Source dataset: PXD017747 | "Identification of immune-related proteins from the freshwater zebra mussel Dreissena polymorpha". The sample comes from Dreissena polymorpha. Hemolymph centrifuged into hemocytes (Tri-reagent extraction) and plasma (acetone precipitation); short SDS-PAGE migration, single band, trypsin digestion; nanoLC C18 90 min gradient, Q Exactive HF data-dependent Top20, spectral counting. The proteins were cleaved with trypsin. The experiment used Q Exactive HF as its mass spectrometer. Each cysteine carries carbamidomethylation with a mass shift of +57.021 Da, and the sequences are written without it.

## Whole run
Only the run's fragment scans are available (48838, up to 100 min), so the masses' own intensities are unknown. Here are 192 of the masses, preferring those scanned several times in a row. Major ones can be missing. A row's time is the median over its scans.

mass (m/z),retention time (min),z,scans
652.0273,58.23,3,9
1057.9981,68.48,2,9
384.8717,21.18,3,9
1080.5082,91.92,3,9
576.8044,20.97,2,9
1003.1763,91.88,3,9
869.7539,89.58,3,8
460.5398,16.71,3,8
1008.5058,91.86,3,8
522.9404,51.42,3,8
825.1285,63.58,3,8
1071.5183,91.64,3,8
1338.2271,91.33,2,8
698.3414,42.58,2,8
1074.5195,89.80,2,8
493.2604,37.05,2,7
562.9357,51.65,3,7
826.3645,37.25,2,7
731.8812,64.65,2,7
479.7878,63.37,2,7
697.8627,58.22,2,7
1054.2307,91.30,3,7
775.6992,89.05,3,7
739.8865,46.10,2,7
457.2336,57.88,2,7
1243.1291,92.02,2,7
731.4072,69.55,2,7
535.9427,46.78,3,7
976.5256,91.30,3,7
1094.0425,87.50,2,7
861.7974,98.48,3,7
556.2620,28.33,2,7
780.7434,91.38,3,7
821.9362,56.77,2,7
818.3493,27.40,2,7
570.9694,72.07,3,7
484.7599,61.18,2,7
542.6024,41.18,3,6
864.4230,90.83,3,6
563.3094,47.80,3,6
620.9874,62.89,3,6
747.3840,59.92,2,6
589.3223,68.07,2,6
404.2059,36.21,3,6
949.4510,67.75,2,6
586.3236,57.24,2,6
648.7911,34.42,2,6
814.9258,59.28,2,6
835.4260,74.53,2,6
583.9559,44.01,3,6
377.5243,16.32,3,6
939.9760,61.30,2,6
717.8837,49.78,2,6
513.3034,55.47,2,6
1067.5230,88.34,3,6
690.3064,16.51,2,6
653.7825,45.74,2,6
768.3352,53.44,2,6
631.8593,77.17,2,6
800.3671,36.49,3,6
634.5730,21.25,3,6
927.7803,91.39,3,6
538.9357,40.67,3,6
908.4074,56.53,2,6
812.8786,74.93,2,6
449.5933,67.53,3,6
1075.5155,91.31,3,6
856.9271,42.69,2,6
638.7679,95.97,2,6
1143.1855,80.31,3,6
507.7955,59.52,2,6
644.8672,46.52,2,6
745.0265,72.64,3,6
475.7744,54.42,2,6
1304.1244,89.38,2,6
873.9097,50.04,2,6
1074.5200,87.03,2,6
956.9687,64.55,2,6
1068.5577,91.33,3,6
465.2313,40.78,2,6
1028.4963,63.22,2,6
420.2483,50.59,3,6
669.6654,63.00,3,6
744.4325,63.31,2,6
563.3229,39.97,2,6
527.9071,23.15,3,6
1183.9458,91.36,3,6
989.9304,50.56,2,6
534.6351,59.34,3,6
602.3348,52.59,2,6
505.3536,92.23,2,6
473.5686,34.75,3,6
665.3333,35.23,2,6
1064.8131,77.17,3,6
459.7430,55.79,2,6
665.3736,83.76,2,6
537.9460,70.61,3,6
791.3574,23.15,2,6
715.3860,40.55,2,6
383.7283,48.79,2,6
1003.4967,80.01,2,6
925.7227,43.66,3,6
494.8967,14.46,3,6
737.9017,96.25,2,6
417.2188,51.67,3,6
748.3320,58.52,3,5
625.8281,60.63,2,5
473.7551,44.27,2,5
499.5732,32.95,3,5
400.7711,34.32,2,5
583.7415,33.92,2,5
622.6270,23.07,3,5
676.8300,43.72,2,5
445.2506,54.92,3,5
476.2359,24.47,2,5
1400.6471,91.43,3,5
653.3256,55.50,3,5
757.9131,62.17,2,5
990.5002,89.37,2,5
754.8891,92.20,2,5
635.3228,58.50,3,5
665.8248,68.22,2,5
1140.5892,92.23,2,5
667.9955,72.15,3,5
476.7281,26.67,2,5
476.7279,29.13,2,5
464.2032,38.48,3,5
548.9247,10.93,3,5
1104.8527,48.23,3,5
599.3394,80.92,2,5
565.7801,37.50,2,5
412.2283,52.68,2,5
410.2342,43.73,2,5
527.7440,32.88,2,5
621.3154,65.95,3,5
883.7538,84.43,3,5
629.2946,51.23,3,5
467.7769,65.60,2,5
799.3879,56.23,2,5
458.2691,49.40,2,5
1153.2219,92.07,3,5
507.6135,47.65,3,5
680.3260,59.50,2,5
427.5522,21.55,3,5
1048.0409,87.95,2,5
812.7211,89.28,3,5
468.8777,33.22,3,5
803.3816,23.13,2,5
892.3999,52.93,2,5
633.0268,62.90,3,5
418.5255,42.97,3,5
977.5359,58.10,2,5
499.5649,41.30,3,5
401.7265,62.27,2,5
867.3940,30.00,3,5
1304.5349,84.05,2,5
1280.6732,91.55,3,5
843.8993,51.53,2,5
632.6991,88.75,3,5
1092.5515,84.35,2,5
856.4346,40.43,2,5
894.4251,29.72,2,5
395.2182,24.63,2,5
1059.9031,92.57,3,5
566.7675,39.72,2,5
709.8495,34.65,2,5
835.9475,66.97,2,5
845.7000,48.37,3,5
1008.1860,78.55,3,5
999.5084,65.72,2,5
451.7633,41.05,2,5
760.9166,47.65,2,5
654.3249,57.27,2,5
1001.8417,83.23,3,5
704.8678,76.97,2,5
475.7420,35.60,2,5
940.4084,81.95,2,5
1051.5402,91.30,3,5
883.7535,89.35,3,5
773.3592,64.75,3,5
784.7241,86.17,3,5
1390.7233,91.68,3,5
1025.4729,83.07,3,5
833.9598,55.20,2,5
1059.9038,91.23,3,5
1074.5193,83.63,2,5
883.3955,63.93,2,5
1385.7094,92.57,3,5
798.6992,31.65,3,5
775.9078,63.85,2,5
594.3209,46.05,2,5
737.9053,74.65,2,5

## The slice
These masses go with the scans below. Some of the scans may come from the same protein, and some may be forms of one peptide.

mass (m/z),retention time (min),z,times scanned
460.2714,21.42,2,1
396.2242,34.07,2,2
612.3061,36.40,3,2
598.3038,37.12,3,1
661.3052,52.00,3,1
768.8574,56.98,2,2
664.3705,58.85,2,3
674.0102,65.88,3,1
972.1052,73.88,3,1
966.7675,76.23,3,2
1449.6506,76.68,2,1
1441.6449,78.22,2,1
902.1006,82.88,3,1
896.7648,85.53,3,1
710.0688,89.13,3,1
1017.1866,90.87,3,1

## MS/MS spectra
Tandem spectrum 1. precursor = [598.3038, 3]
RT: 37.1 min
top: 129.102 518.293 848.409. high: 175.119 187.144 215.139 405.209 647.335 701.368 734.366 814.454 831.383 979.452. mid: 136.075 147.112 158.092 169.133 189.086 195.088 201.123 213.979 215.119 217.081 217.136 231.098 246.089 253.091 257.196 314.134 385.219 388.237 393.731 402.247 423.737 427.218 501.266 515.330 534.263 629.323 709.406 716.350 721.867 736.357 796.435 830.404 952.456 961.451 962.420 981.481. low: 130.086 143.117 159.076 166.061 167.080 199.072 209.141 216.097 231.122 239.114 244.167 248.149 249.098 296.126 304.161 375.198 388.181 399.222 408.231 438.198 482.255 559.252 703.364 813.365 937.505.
Best candidate: KKMPSEIMNSELTER - confident
Source protein: Peroxidasin (DPMN_039541, A0A9D4CW58)
Peak identities: b2++ (129.10), y1-NH3+ (158.09), y1+ (175.12), int. LT-CO (187.14), int. SE-CO (189.09), int. SE-H2O (199.07), int. LT (215.14), int. SE (217.08), int. TE (231.10), int. MN (246.09), b2+ (257.20), int. PSE-H2O (296.13), y2+ (304.16), int. PSE (314.13), y3-NH3+ (388.18), b3+ (388.24), y3+ (405.21), int. PSEI (427.22), y4-NH3+ (501.27), y4+ (518.29), y5-H2O+ (629.32), y5+ (647.34), b6+ (701.37), y6-H2O+ (716.35), y6+ (734.37), b7-H2O+ (796.44), b7+ (814.45), y7-H2O+ (830.40), y7-NH3+ (831.38), y7+ (848.41), y8-NH3+ (962.42), y8+ (979.45)

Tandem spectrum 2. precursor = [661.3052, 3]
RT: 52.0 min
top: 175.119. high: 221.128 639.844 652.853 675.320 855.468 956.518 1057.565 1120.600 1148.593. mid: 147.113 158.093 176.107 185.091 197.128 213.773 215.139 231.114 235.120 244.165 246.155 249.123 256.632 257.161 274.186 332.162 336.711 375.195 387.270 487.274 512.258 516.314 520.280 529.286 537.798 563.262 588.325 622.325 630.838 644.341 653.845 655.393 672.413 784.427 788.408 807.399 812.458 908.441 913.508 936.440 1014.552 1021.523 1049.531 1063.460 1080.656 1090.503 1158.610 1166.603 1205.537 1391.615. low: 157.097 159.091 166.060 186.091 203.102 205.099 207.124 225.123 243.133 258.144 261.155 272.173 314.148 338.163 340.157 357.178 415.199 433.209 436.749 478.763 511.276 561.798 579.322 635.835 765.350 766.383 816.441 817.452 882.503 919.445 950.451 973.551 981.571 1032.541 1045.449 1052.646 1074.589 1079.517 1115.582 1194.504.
Best candidate: EINPHWDGNMLYHEAR - confident
Source protein: Peroxidasin (DPMN_039541, A0A9D4CW58)
Peak identities: y1-NH3+ (158.09), W immonium (159.09), y1+ (175.12), a2+ (215.14), b2-H2O+ (225.12), b2+ (243.13), y2+ (246.16), y4++ (256.63), y5++ (338.16), b3+ (357.18), y3+ (375.20), y4+ (512.26), y5+ (675.32), y6+ (788.41), y7+ (919.45), b9-H2O+ (1045.45), b9+ (1063.46), y9+ (1090.50), b10+ (1194.50), y10+ (1205.54), y11+ (1391.62)

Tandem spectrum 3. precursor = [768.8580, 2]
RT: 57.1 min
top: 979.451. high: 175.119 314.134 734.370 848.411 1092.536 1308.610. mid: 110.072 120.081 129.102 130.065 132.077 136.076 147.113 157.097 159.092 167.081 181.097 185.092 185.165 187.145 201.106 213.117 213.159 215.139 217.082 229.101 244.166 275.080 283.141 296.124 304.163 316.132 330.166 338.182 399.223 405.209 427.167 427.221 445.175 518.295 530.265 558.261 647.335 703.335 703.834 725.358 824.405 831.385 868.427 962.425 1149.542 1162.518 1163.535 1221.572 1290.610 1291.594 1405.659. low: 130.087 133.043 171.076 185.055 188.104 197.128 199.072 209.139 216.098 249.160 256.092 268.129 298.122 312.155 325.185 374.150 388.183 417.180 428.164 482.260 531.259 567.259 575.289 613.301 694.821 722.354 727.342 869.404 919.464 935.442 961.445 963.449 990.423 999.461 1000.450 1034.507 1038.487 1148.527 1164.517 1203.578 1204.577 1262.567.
Relative to scan 1, the neutral mass is about 256.19 Da lighter. Recurring here: that scan's y1+, y2+, y3+, y4+, y5+, y6+, y7+ and y8+. Shifted by that mass: scan 1's b6+ to 445.18 (b4+ here), b7+ to 558.26 (b5+ here).
Best candidate: MPSEIMNSELTER - confident
Source protein: Peroxidasin (DPMN_039541, A0A9D4CW58)
Peak identities: int. PS-CO (157.10), int. PS-H2O (167.08), y1+ (175.12), int. PS (185.09), int. LT-CO (187.15), int. LT-H2O (197.13), int. SE-H2O (199.07), a2+ (201.11), int. LT (215.14), int. SE (217.08), b2+ (229.10), int. PSE-H2O (296.12), b3-H2O+ (298.12), y2+ (304.16), int. SEI-H2O (312.16), int. PSE (314.13), b3+ (316.13), int. SEI (330.17), y3-NH3+ (388.18), y3+ (405.21), a4+ (417.18), b4-H2O+ (427.17), int. PSEI (427.22), b4+ (445.18), y4+ (518.30), a5+ (530.27), b5+ (558.26), y5+ (647.34), y12-NH3++ (694.82), y12++ (703.34), y12++ 13C (703.83), y6+ (734.37), y7-NH3+ (831.39), y7+ (848.41), y8-H2O+ (961.45), y8-NH3+ (962.43), y8+ (979.45), y9+ (1092.54), y10-H2O+ (1203.58), y10-H2O+ 13C (1204.58), y10+ (1221.57), y11-H2O+ (1290.61), y11-NH3+ (1291.59), y11+ (1308.61), y12+ (1405.66)

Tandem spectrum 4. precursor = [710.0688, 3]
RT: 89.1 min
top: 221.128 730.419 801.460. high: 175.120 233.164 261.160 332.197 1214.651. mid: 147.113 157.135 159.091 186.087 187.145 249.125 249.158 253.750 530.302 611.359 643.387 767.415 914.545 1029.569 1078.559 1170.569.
Best candidate: LFALANK(carb)IGQDLASLNIQR - probable
Source protein: Peroxidasin (DPMN_039541, A0A9D4CW58)
Peak identities: y1+ (175.12), int. AN (186.09), a2+ (233.16), b2+ (261.16), b3+ (332.20), y4+ (530.30), y5+ (643.39), y6+ (730.42), b7+ (801.46), b8+ (914.55), y9+ (1029.57), b11+ (1214.65)

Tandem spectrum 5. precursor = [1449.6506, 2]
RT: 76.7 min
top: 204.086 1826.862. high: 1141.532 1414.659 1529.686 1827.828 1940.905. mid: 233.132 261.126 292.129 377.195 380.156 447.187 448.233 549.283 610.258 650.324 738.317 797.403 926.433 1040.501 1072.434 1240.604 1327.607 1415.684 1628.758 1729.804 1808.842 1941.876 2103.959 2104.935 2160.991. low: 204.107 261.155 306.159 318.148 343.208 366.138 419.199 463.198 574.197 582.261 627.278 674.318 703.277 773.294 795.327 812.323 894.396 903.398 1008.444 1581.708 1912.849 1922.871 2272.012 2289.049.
Best candidate: M(ox)LGEYQGYNPTVDSSVTNEFTTAAMR - confident
Source protein: Peroxidasin (DPMN_039541, A0A9D4CW58)
Peak identities: a2+ (233.13), b2+ (261.13), int. YQ (292.13), y2+ (306.16), b3+ (318.15), y3+ (377.20), a4+ (419.20), b4+ (447.19), y4+ (448.23), y5+ (549.28), a5+ (582.26), b5+ (610.26), y6+ (650.32), b6-CH4SO+ (674.32), b6+ (738.32), b7+ (795.33), y7+ (797.40), b8-CH4SO+ (894.40), y8+ (926.43), b9-CH4SO+ (1008.44), b9+ (1072.43), y10+ (1141.53), y11+ (1240.60), y12+ (1327.61), y13+ (1414.66), y14+ (1529.69), y15+ (1628.76), y16+ (1729.80), y17-H2O+ (1808.84), y17+ (1826.86), y18-H2O+ (1922.87), y18+ (1940.91), y19+ (2103.96), y20+ (2160.99), y21-NH3+ (2272.01), y21+ (2289.05)

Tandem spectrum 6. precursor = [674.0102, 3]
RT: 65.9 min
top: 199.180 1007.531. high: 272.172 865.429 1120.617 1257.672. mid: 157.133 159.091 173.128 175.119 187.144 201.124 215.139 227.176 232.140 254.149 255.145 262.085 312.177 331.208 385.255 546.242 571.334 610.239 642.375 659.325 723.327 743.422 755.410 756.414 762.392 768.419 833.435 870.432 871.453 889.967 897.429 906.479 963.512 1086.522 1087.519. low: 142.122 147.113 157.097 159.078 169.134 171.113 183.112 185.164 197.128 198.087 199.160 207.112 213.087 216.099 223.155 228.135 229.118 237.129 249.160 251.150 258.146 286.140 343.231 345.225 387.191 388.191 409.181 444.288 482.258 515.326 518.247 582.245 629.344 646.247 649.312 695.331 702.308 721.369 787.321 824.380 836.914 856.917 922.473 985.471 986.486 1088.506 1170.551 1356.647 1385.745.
Best candidate: IIGGM(ox)M(ox)QHITYTAWLPR - confident
Source protein: Peroxidasin (DPMN_039541, A0A9D4CW58)
Peak identities: W immonium (159.09), int. IG (171.11), y1+ (175.12), int. IT-CO (187.14), int. IT-H2O (197.13), a2+ (199.18), int. IT (215.14), int. HI-CO (223.16), b2+ (227.18), int. IGG (228.14), int. HI (251.15), y2-NH3+ (255.15), int. GGM(ox) (262.09), y2+ (272.17), y3+ (385.26), y4+ (571.33), y10++ (629.34), y5+ (642.38), y6+ (743.42), y15-CH4SO++ (865.43), y15++ (897.43), y7+ (906.48), y8+ (1007.53), y9+ (1120.62), y10+ (1257.67), y11+ (1385.75)

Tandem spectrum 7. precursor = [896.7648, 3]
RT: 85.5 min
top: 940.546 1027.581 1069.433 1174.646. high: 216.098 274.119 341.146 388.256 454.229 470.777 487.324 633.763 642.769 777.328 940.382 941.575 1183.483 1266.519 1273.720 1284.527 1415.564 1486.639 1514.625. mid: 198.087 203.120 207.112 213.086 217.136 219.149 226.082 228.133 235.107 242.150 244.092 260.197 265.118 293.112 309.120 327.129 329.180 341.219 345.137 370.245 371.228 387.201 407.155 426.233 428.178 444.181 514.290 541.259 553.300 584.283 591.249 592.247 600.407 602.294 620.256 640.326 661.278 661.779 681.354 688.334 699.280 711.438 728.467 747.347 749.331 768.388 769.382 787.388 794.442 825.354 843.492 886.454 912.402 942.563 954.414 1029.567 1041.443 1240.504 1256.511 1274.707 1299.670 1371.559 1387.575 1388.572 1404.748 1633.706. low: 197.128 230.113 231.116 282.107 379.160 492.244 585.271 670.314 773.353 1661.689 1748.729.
Best candidate: DGDRFWYENTMVFSPDQLVQLK - confident
Source protein: Peroxidasin (DPMN_039541, A0A9D4CW58)
Peak identities: int. NT-H2O (198.09), int. MV-CO (203.12), int. FS-CO (207.11), int. PD (213.09), int. NT (216.10), int. EN-H2O (226.08), int. VQ (228.13), int. MV (231.12), int. FS (235.11), int. QL (242.15), int. EN (244.09), y2+ (260.20), int. YE-CO (265.12), int. YE (293.11), int. PDQ (341.15), int. QLV (341.22), y3-H2O+ (370.25), y3-NH3+ (371.23), y3+ (388.26), int. YEN (407.16), int. SPDQ (428.18), b4+ (444.18), int. PDQL (454.23), y8++ (470.78), y4+ (487.32), y9++ (514.29), int. PDQLV (553.30), b5+ (591.25), b9++ (592.25), y5+ (600.41), b10-H2O++ (633.76), b10++ (642.77), int. PDQLVQ (681.35), b11-H2O++ (699.28), y6-NH3+ (711.44), y6+ (728.47), a6+ (749.33), b6+ (777.33), y7+ (843.49), a7+ (912.40), b7+ (940.38), y8+ (940.55), y9+ (1027.58), a8+ (1041.44), b8+ (1069.43), y10+ (1174.65), b9+ (1183.48), b10-H2O+ (1266.52), y11+ (1273.72), b10+ (1284.53), a11+ (1387.58), a11+ 13C (1388.57), y12+ (1404.75), b11+ (1415.56), a12+ (1486.64), b12+ (1514.63), a13+ (1633.71), b13+ (1661.69), b14+ (1748.73)

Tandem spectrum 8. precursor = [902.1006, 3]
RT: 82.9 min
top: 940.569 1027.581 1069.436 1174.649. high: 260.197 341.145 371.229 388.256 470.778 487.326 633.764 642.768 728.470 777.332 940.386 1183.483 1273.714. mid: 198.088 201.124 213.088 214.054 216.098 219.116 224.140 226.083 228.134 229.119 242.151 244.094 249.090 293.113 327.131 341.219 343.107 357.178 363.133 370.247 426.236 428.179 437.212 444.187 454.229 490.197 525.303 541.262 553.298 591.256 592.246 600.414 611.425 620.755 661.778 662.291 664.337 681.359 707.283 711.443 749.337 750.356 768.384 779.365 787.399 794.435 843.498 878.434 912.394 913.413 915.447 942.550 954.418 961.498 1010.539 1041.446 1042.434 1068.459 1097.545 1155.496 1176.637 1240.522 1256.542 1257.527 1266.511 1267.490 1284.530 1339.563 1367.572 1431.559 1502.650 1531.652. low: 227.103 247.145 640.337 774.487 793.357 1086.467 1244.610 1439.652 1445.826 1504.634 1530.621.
Relative to scan 7, the neutral mass is about 16.01 Da heavier. The peaks in common include that scan's y4+, y5+, y6+, y7+, y8++, y9+, y10+ and y11+. Shifted by that mass: scan 7's b11+ to 1431.56, b12+ to 1530.62.
Best candidate: DGDRFWYENTM(ox)VFSPDQLVQLK - probable
Source protein: Peroxidasin (DPMN_039541, A0A9D4CW58)
Peak identities: int. NT-H2O (198.09), int. PD (213.09), int. NT (216.10), int. EN-H2O (226.08), int. VQ (228.13), int. QL (242.15), int. EN (244.09), int. VF (247.15), int. TM(ox) (249.09), y2+ (260.20), int. YE (293.11), int. PDQ (341.15), int. QLV (341.22), int. DQL (357.18), int. NTM(ox) (363.13), y3-H2O+ (370.25), y3-NH3+ (371.23), y3+ (388.26), int. SPDQ (428.18), b4+ (444.19), int. PDQL (454.23), y8++ (470.78), y4+ (487.33), int. PDQLV (553.30), b5+ (591.26), b9++ (592.25), y5+ (600.41), b10-H2O++ (633.76), b10++ (642.77), int. PDQLVQ (681.36), b11-H2O++ (707.28), y6-NH3+ (711.44), y6+ (728.47), a6+ (749.34), b6+ (777.33), y7+ (843.50), b7+ (940.39), y9-NH3+ (1010.54), y9+ (1027.58), a8+ (1041.45), b8+ (1069.44), y10+ (1174.65), b9+ (1183.48), a10+ (1256.54), b10-H2O+ (1266.51), b10-NH3+ (1267.49), y11+ (1273.71), b10+ (1284.53), b11-CH4SO+ (1367.57), b11+ (1431.56), a12+ (1502.65), b12+ (1530.62)

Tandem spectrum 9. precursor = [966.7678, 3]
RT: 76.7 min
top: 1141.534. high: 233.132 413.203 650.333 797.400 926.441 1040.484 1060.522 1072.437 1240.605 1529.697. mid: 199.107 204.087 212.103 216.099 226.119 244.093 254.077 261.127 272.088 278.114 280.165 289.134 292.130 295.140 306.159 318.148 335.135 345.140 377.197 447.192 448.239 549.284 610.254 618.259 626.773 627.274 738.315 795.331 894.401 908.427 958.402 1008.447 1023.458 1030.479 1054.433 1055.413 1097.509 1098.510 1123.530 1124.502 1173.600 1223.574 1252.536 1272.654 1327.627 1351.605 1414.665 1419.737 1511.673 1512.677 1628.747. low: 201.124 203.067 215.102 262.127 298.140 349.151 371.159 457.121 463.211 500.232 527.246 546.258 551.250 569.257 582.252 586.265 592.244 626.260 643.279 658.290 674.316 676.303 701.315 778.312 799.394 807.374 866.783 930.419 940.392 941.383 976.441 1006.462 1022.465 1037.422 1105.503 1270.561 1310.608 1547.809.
Same neutral mass as scan 5, at another charge and at about the same time. Shared peaks include scan 5's y7+, y8+, y10+, y11+, y12+, y13+, y14+ and y15+.
Best candidate: M(ox)LGEYQGYNPTVDSSVTNEFTTAAMR - confident
Source protein: Peroxidasin (DPMN_039541, A0A9D4CW58)
Peak identities: int. PT (199.11), int. TV (201.12), int. DS (203.07), int. NP (212.10), int. VD (215.10), int. TN (216.10), a2+ (233.13), int. NE (244.09), b2+ (261.13), int. YN (278.11), y2-NH3+ (289.13), int. YQ (292.13), y2+ (306.16), b3+ (318.15), int. GYN (335.14), int. TNE (345.14), int. YQG (349.15), y3+ (377.20), int. PTVD (413.20), b4+ (447.19), y4+ (448.24), int. PTVDS (500.23), b5-CH4SO+ (546.26), y5+ (549.28), b5-H2O+ (592.24), b5+ (610.25), y6+ (650.33), b6-CH4SO+ (674.32), b6+ (738.32), b7-NH3+ (778.31), b7+ (795.33), y7+ (797.40), b8-CH4SO+ (894.40), y8-H2O+ (908.43), y8+ (926.44), b8-H2O+ (940.39), b8-NH3+ (941.38), b8+ (958.40), b9-CH4SO+ (1008.45), y9-H2O+ (1022.47), y9-NH3+ (1023.46), y9+ (1040.48), b9-H2O+ (1054.43), b9-NH3+ (1055.41), b9+ (1072.44), b10-CH4SO+ (1105.50), y10-H2O+ (1123.53), y10-NH3+ (1124.50), y10+ (1141.53), y11-NH3+ (1223.57), y11+ (1240.61), b11-H2O+ (1252.54), b11+ (1270.56), y12-NH3+ (1310.61), y12+ (1327.63), b12-H2O+ (1351.61), y13+ (1414.67), y14-H2O+ (1511.67), y14-NH3+ (1512.68), y14+ (1529.70), y15+ (1628.75)

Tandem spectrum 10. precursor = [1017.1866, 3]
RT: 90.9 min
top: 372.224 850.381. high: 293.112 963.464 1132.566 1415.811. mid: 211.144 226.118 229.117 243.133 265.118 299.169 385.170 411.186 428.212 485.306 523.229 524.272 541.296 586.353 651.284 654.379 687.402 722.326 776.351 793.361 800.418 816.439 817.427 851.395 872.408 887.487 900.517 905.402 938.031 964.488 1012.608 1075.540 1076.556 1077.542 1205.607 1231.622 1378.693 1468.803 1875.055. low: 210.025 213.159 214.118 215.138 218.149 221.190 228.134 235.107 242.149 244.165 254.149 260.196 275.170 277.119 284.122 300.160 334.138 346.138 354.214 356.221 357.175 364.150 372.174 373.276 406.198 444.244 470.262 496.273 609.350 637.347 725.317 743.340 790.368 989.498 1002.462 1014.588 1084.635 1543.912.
Best candidate: ANLELIYGNVENIDLFVGGMAETTLPGAK - confident
Source protein: Peroxidasin (DPMN_039541, A0A9D4CW58)
Peak identities: int. VGG (214.12), y2+ (218.15), int. PGA (226.12), y3+ (275.17), b3+ (299.17), y4-H2O+ (354.21), int. NLE (357.18), y4+ (372.22), b4-NH3+ (411.19), b4+ (428.21), y9++ (444.24), int. NLEL (470.26), y5+ (485.31), b5-NH3+ (524.27), b5+ (541.30), y6+ (586.35), b6-NH3+ (637.35), b6+ (654.38), y7+ (687.40), b7-NH3+ (800.42), y8+ (816.44), y9+ (887.49), y11+ (1075.54), y12+ (1132.57), y13+ (1231.62), y14+ (1378.69)
Likely interfering peptide: DFTLNNAISYVCDEGFELIGAAQSTCR (3+, m/z 1017.80): b3+ (364.15), y4+ (523.23), y5+ (651.28), y6+ (722.33), b7+ (776.35), y7+ (793.36), y8+ (850.38), y9+ (963.46)

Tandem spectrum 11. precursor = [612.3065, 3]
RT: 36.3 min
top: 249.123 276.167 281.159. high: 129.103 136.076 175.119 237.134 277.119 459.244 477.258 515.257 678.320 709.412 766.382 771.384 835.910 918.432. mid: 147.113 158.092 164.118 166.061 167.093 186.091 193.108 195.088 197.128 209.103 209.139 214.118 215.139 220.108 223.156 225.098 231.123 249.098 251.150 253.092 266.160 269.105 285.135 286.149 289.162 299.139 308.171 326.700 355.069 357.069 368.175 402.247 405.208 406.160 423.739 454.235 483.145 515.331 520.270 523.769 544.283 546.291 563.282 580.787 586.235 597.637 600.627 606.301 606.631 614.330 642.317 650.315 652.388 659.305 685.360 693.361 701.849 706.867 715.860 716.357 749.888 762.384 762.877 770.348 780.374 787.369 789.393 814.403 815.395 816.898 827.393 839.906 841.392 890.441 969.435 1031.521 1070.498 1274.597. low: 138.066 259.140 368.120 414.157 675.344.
Best candidate: FEELRNEIQDRETR - confident
Source protein: Peroxidasin (DPMN_039541, A0A9D4CW58)
Peak identities: y1-NH3+ (158.09), y1+ (175.12), a2+ (249.12), y2-NH3+ (259.14), y2+ (276.17), b2+ (277.12), y4++ (281.16), int. RE (286.15), y3+ (405.21), b3+ (406.16), y7++ (459.24), y11+++ (477.26), y8-NH3++ (515.26), y12+++ (520.27), y8++ (523.77), y4-NH3+ (544.28), y13+++ (563.28), y9++ (580.79), precursor-H2O+++ (606.30), precursor-NH3+++ (606.63), y10-NH3++ (650.32), y5-NH3+ (659.31), b5+ (675.34), y11-NH3++ (706.87), b11++ (715.86), b6-H2O+ (771.38), b12++ (780.37), y6-NH3+ (787.37), b6+ (789.39), y13-NH3++ (835.91), a7+ (890.44), b7+ (918.43), b8+ (1031.52), b10+ (1274.60)

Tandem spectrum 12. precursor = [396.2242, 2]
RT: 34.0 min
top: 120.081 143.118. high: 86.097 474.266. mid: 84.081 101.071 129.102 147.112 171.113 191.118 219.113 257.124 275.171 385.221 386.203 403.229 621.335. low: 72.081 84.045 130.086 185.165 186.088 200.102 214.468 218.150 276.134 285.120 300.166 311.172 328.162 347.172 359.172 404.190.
Best candidate: GLFAQGAK - confident
Source protein: Peroxidasin (DPMN_039541, A0A9D4CW58)
Peak identities: Q-NH3 immonium (84.05), K-NH3 immonium (84.08), L/I immonium (86.10), Q immonium (101.07), F immonium (120.08), y1-H2O+ (129.10), y1-NH3+ (130.09), a2+ (143.12), y1+ (147.11), b2+ (171.11), int. QG (186.09), int. FA-CO (191.12), int. AQ (200.10), y2+ (218.15), int. FA (219.11), int. AQG (257.12), y3+ (275.17), y6++ (311.17), int. AQGA (328.16), int. FAQ (347.17), y4-H2O+ (385.22), y4-NH3+ (386.20), y4+ (403.23), int. FAQG (404.19), y5+ (474.27), y6+ (621.34)

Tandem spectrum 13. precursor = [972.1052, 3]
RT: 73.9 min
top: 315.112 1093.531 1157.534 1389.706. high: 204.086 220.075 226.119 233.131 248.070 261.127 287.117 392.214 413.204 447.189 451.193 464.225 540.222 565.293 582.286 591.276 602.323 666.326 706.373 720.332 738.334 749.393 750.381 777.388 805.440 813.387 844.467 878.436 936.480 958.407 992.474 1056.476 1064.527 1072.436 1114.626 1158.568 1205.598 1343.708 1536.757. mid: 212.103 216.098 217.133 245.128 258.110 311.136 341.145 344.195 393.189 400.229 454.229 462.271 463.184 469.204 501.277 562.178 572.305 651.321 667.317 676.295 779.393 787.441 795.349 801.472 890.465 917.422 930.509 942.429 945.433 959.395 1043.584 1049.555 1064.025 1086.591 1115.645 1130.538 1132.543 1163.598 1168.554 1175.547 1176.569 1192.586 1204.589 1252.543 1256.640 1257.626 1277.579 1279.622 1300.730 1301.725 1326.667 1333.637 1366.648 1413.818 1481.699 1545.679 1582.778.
Compared with scan 5, the neutral mass is about 16.01 Da heavier. Recurring here: that scan's b2+, b4+ and b9+. Moved by the same mass: that scan's y6+ to 666.33, y8+ to 942.43, y10+ to 1157.53, y14+ to 1545.68.
Best candidate: M(ox)LGEYQGYNPTVDSSVTNEFTTAAM(ox)R - confident
Source protein: Peroxidasin (DPMN_039541, A0A9D4CW58)
Peak identities: a2+ (233.13), b2+ (261.13), y3+ (393.19), y4-CH4SO+ (400.23), b4+ (447.19), y4+ (464.23), y5-CH4SO+ (501.28), y6-CH4SO+ (602.32), y6+ (666.33), y7-CH4SO+ (749.39), y7+ (813.39), y8-CH4SO+ (878.44), y8+ (942.43), b8+ (958.41), y9-CH4SO+ (992.47), y9+ (1056.48), b9+ (1072.44), y10+ (1157.53), y11-CH4SO+ (1192.59), b11-H2O+ (1252.54), y12-CH4SO+ (1279.62), y13-CH4SO+ (1366.65), y14+ (1545.68)

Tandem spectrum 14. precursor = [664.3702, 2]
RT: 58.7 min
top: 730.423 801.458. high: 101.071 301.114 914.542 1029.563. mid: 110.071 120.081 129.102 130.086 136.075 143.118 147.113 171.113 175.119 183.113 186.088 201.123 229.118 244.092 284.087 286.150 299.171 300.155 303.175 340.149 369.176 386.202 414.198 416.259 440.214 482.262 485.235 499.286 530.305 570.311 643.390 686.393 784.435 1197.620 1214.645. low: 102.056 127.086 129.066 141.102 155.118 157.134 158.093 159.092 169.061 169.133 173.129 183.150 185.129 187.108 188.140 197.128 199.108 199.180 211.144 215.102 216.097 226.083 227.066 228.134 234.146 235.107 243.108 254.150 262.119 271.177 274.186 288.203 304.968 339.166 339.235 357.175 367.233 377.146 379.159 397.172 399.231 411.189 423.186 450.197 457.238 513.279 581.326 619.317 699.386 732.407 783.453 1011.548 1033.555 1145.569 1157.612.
Against scan 4, this peptide measures about 800.46 Da lighter. The peaks in common include that scan's y1+, y4+, y5+, y6+ and y9+. Moved by the same mass: scan 4's b11+ to 414.20 (b4+ here).
Best candidate: IGQDLASLNIQR - confident
Source protein: Peroxidasin (DPMN_039541, A0A9D4CW58)
Peak identities: Q immonium (101.07), a2+ (143.12), int. LA-CO (157.13), y1-NH3+ (158.09), b2+ (171.11), int. SL-CO (173.13), y1+ (175.12), int. SL-H2O (183.11), int. LA (185.13), int. GQ (186.09), int. SL (201.12), int. QD-CO (216.10), int. LN (228.13), int. DL (229.12), int. QD (244.09), a3+ (271.18), y2-NH3+ (286.15), b3+ (299.17), int. DLA (300.16), int. GQD (301.11), y2+ (303.18), int. QDL (357.18), a4+ (386.20), b4-NH3+ (397.17), y3-NH3+ (399.23), b4+ (414.20), y3+ (416.26), y4-NH3+ (513.28), y4+ (530.31), y10-H2O++ (570.31), y5+ (643.39), y6+ (730.42), y7-H2O+ (783.45), y7-NH3+ (784.44), y7+ (801.46), y8+ (914.54), y9-H2O+ (1011.55), y9+ (1029.56), y11-NH3+ (1197.62), y11+ (1214.65)

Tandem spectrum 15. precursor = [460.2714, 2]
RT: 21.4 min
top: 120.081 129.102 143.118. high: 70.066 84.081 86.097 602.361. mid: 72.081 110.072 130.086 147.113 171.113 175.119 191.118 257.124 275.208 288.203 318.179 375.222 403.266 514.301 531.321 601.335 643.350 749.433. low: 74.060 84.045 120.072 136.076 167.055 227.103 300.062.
Compared with scan 12, this peptide measures about 128.09 Da heavier. Recurring here: scan 12's b2+ and y1+. Shifted by that mass, divided by the ion's charge: that scan's y3+ to 403.27 (y4+ here), y4+ to 531.32 (y5+ here), y5+ to 602.36 (y6+ here), y6+ to 749.43 (y7+ here), y6++ to 375.22 (y7++ here).
Best candidate: GLFAQGAKK - confident
Source protein: Peroxidasin (DPMN_039541, A0A9D4CW58)
Peak identities: Q-NH3 immonium (84.05), K-NH3 immonium (84.08), L/I immonium (86.10), F immonium (120.08), y1-H2O+ (129.10), y1-NH3+ (130.09), a2+ (143.12), y1+ (147.11), b2+ (171.11), int. AQG (257.12), y2+ (275.21), b3+ (318.18), y7++ (375.22), y4+ (403.27), y5-NH3+ (514.30), y5+ (531.32), y6+ (602.36), y7+ (749.43)

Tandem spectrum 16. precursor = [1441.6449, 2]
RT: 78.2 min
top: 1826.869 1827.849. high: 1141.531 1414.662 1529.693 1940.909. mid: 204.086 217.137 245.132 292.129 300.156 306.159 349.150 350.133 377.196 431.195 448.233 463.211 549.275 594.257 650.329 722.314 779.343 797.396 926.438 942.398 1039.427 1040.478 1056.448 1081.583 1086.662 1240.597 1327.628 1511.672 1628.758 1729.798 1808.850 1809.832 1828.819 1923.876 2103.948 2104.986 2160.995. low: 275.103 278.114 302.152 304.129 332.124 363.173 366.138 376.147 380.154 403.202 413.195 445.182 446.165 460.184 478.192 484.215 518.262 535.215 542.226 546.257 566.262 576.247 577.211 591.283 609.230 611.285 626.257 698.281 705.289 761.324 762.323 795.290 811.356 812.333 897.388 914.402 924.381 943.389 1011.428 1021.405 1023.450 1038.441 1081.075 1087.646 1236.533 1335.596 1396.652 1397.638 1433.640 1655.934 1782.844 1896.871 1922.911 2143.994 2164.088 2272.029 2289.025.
Compared with scan 9, the neutral mass is about 16.01 Da lighter. Shared peaks include that scan's y8+, y9+, y10+, y11+, y12+, y13+, y14+ and y15+. Shifted by that mass: that scan's b4+ to 431.20, b5+ to 594.26, b6+ to 722.31, b8+ to 942.40, b9+ to 1056.45.
Best candidate: MLGEYQGYNPTVDSSVTNEFTTAAMR - probable
Source protein: Peroxidasin (DPMN_039541, A0A9D4CW58)
Peak identities: a2+ (217.14), b2+ (245.13), int. YN (278.11), int. YQ (292.13), int. LGE (300.16), b3+ (302.15), y2+ (306.16), int. GEY-H2O (332.12), int. YQG (349.15), int. GEY (350.13), y3+ (377.20), a4+ (403.20), b4+ (431.20), y4+ (448.23), int. GEYQ (478.19), y5+ (549.28), a5+ (566.26), b5-H2O+ (576.25), b5+ (594.26), y6+ (650.33), b6-NH3+ (705.29), b6+ (722.31), b7-H2O+ (761.32), b7+ (779.34), y7+ (797.40), a8+ (914.40), b8-H2O+ (924.38), y8+ (926.44), b8+ (942.40), y9-NH3+ (1023.45), b9-H2O+ (1038.44), b9-NH3+ (1039.43), y9+ (1040.48), b9+ (1056.45), y10+ (1141.53), b11-H2O+ (1236.53), y11+ (1240.60), y12+ (1327.63), b12-H2O+ (1335.60), y13-H2O+ (1396.65), y13-NH3+ (1397.64), y13+ (1414.66), y14-H2O+ (1511.67), y14+ (1529.69), y15+ (1628.76), y16+ (1729.80), y17-H2O+ (1808.85), y17-NH3+ (1809.83), y17+ (1826.87), y18-H2O+ (1922.91), y18-NH3+ (1923.88), y18+ (1940.91), y19+ (2103.95), y20+ (2161.00), y21-NH3+ (2272.03), y21+ (2289.03)

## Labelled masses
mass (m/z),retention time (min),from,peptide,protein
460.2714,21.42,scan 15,GLFAQGAKK,Peroxidasin (A0A9D4CW58)
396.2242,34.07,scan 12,GLFAQGAK,Peroxidasin (A0A9D4CW58)
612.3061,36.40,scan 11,FEELRNEIQDRETR,Peroxidasin (A0A9D4CW58)
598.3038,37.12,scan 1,KKMPSEIMNSELTER,Peroxidasin (A0A9D4CW58)
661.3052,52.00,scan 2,EINPHWDGNMLYHEAR,Peroxidasin (A0A9D4CW58)
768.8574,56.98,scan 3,MPSEIMNSELTER,Peroxidasin (A0A9D4CW58)
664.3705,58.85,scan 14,IGQDLASLNIQR,Peroxidasin (A0A9D4CW58)
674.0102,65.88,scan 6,IIGGM(ox)M(ox)QHITYTAWLPR,Peroxidasin (A0A9D4CW58)
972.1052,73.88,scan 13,M(ox)LGEYQGYNPTVDSSVTNEFTTAAM(ox)R,Peroxidasin (A0A9D4CW58)
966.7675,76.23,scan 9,M(ox)LGEYQGYNPTVDSSVTNEFTTAAMR,Peroxidasin (A0A9D4CW58)
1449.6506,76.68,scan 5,M(ox)LGEYQGYNPTVDSSVTNEFTTAAMR,Peroxidasin (A0A9D4CW58)
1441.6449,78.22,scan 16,MLGEYQGYNPTVDSSVTNEFTTAAMR,Peroxidasin (A0A9D4CW58)
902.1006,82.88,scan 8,DGDRFWYENTM(ox)VFSPDQLVQLK,Peroxidasin (A0A9D4CW58)
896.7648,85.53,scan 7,DGDRFWYENTMVFSPDQLVQLK,Peroxidasin (A0A9D4CW58)
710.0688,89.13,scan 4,LFALANK(carb)IGQDLASLNIQR,Peroxidasin (A0A9D4CW58)
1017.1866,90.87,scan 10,ANLELIYGNVENIDLFVGGMAETTLPGAK,Peroxidasin (A0A9D4CW58)

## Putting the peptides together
- Scans 1, 2, 3, 4, 5, 6, 7, 8, 9, 10, 11, 12, 13, 14, 15 and 16: 12 peptides of Peroxidasin (DPMN_039541, A0A9D4CW58). These scans cover residues 550-565, 567-583, 592-617, 666-707, 731-773 and 791-812 of its 1017 residues.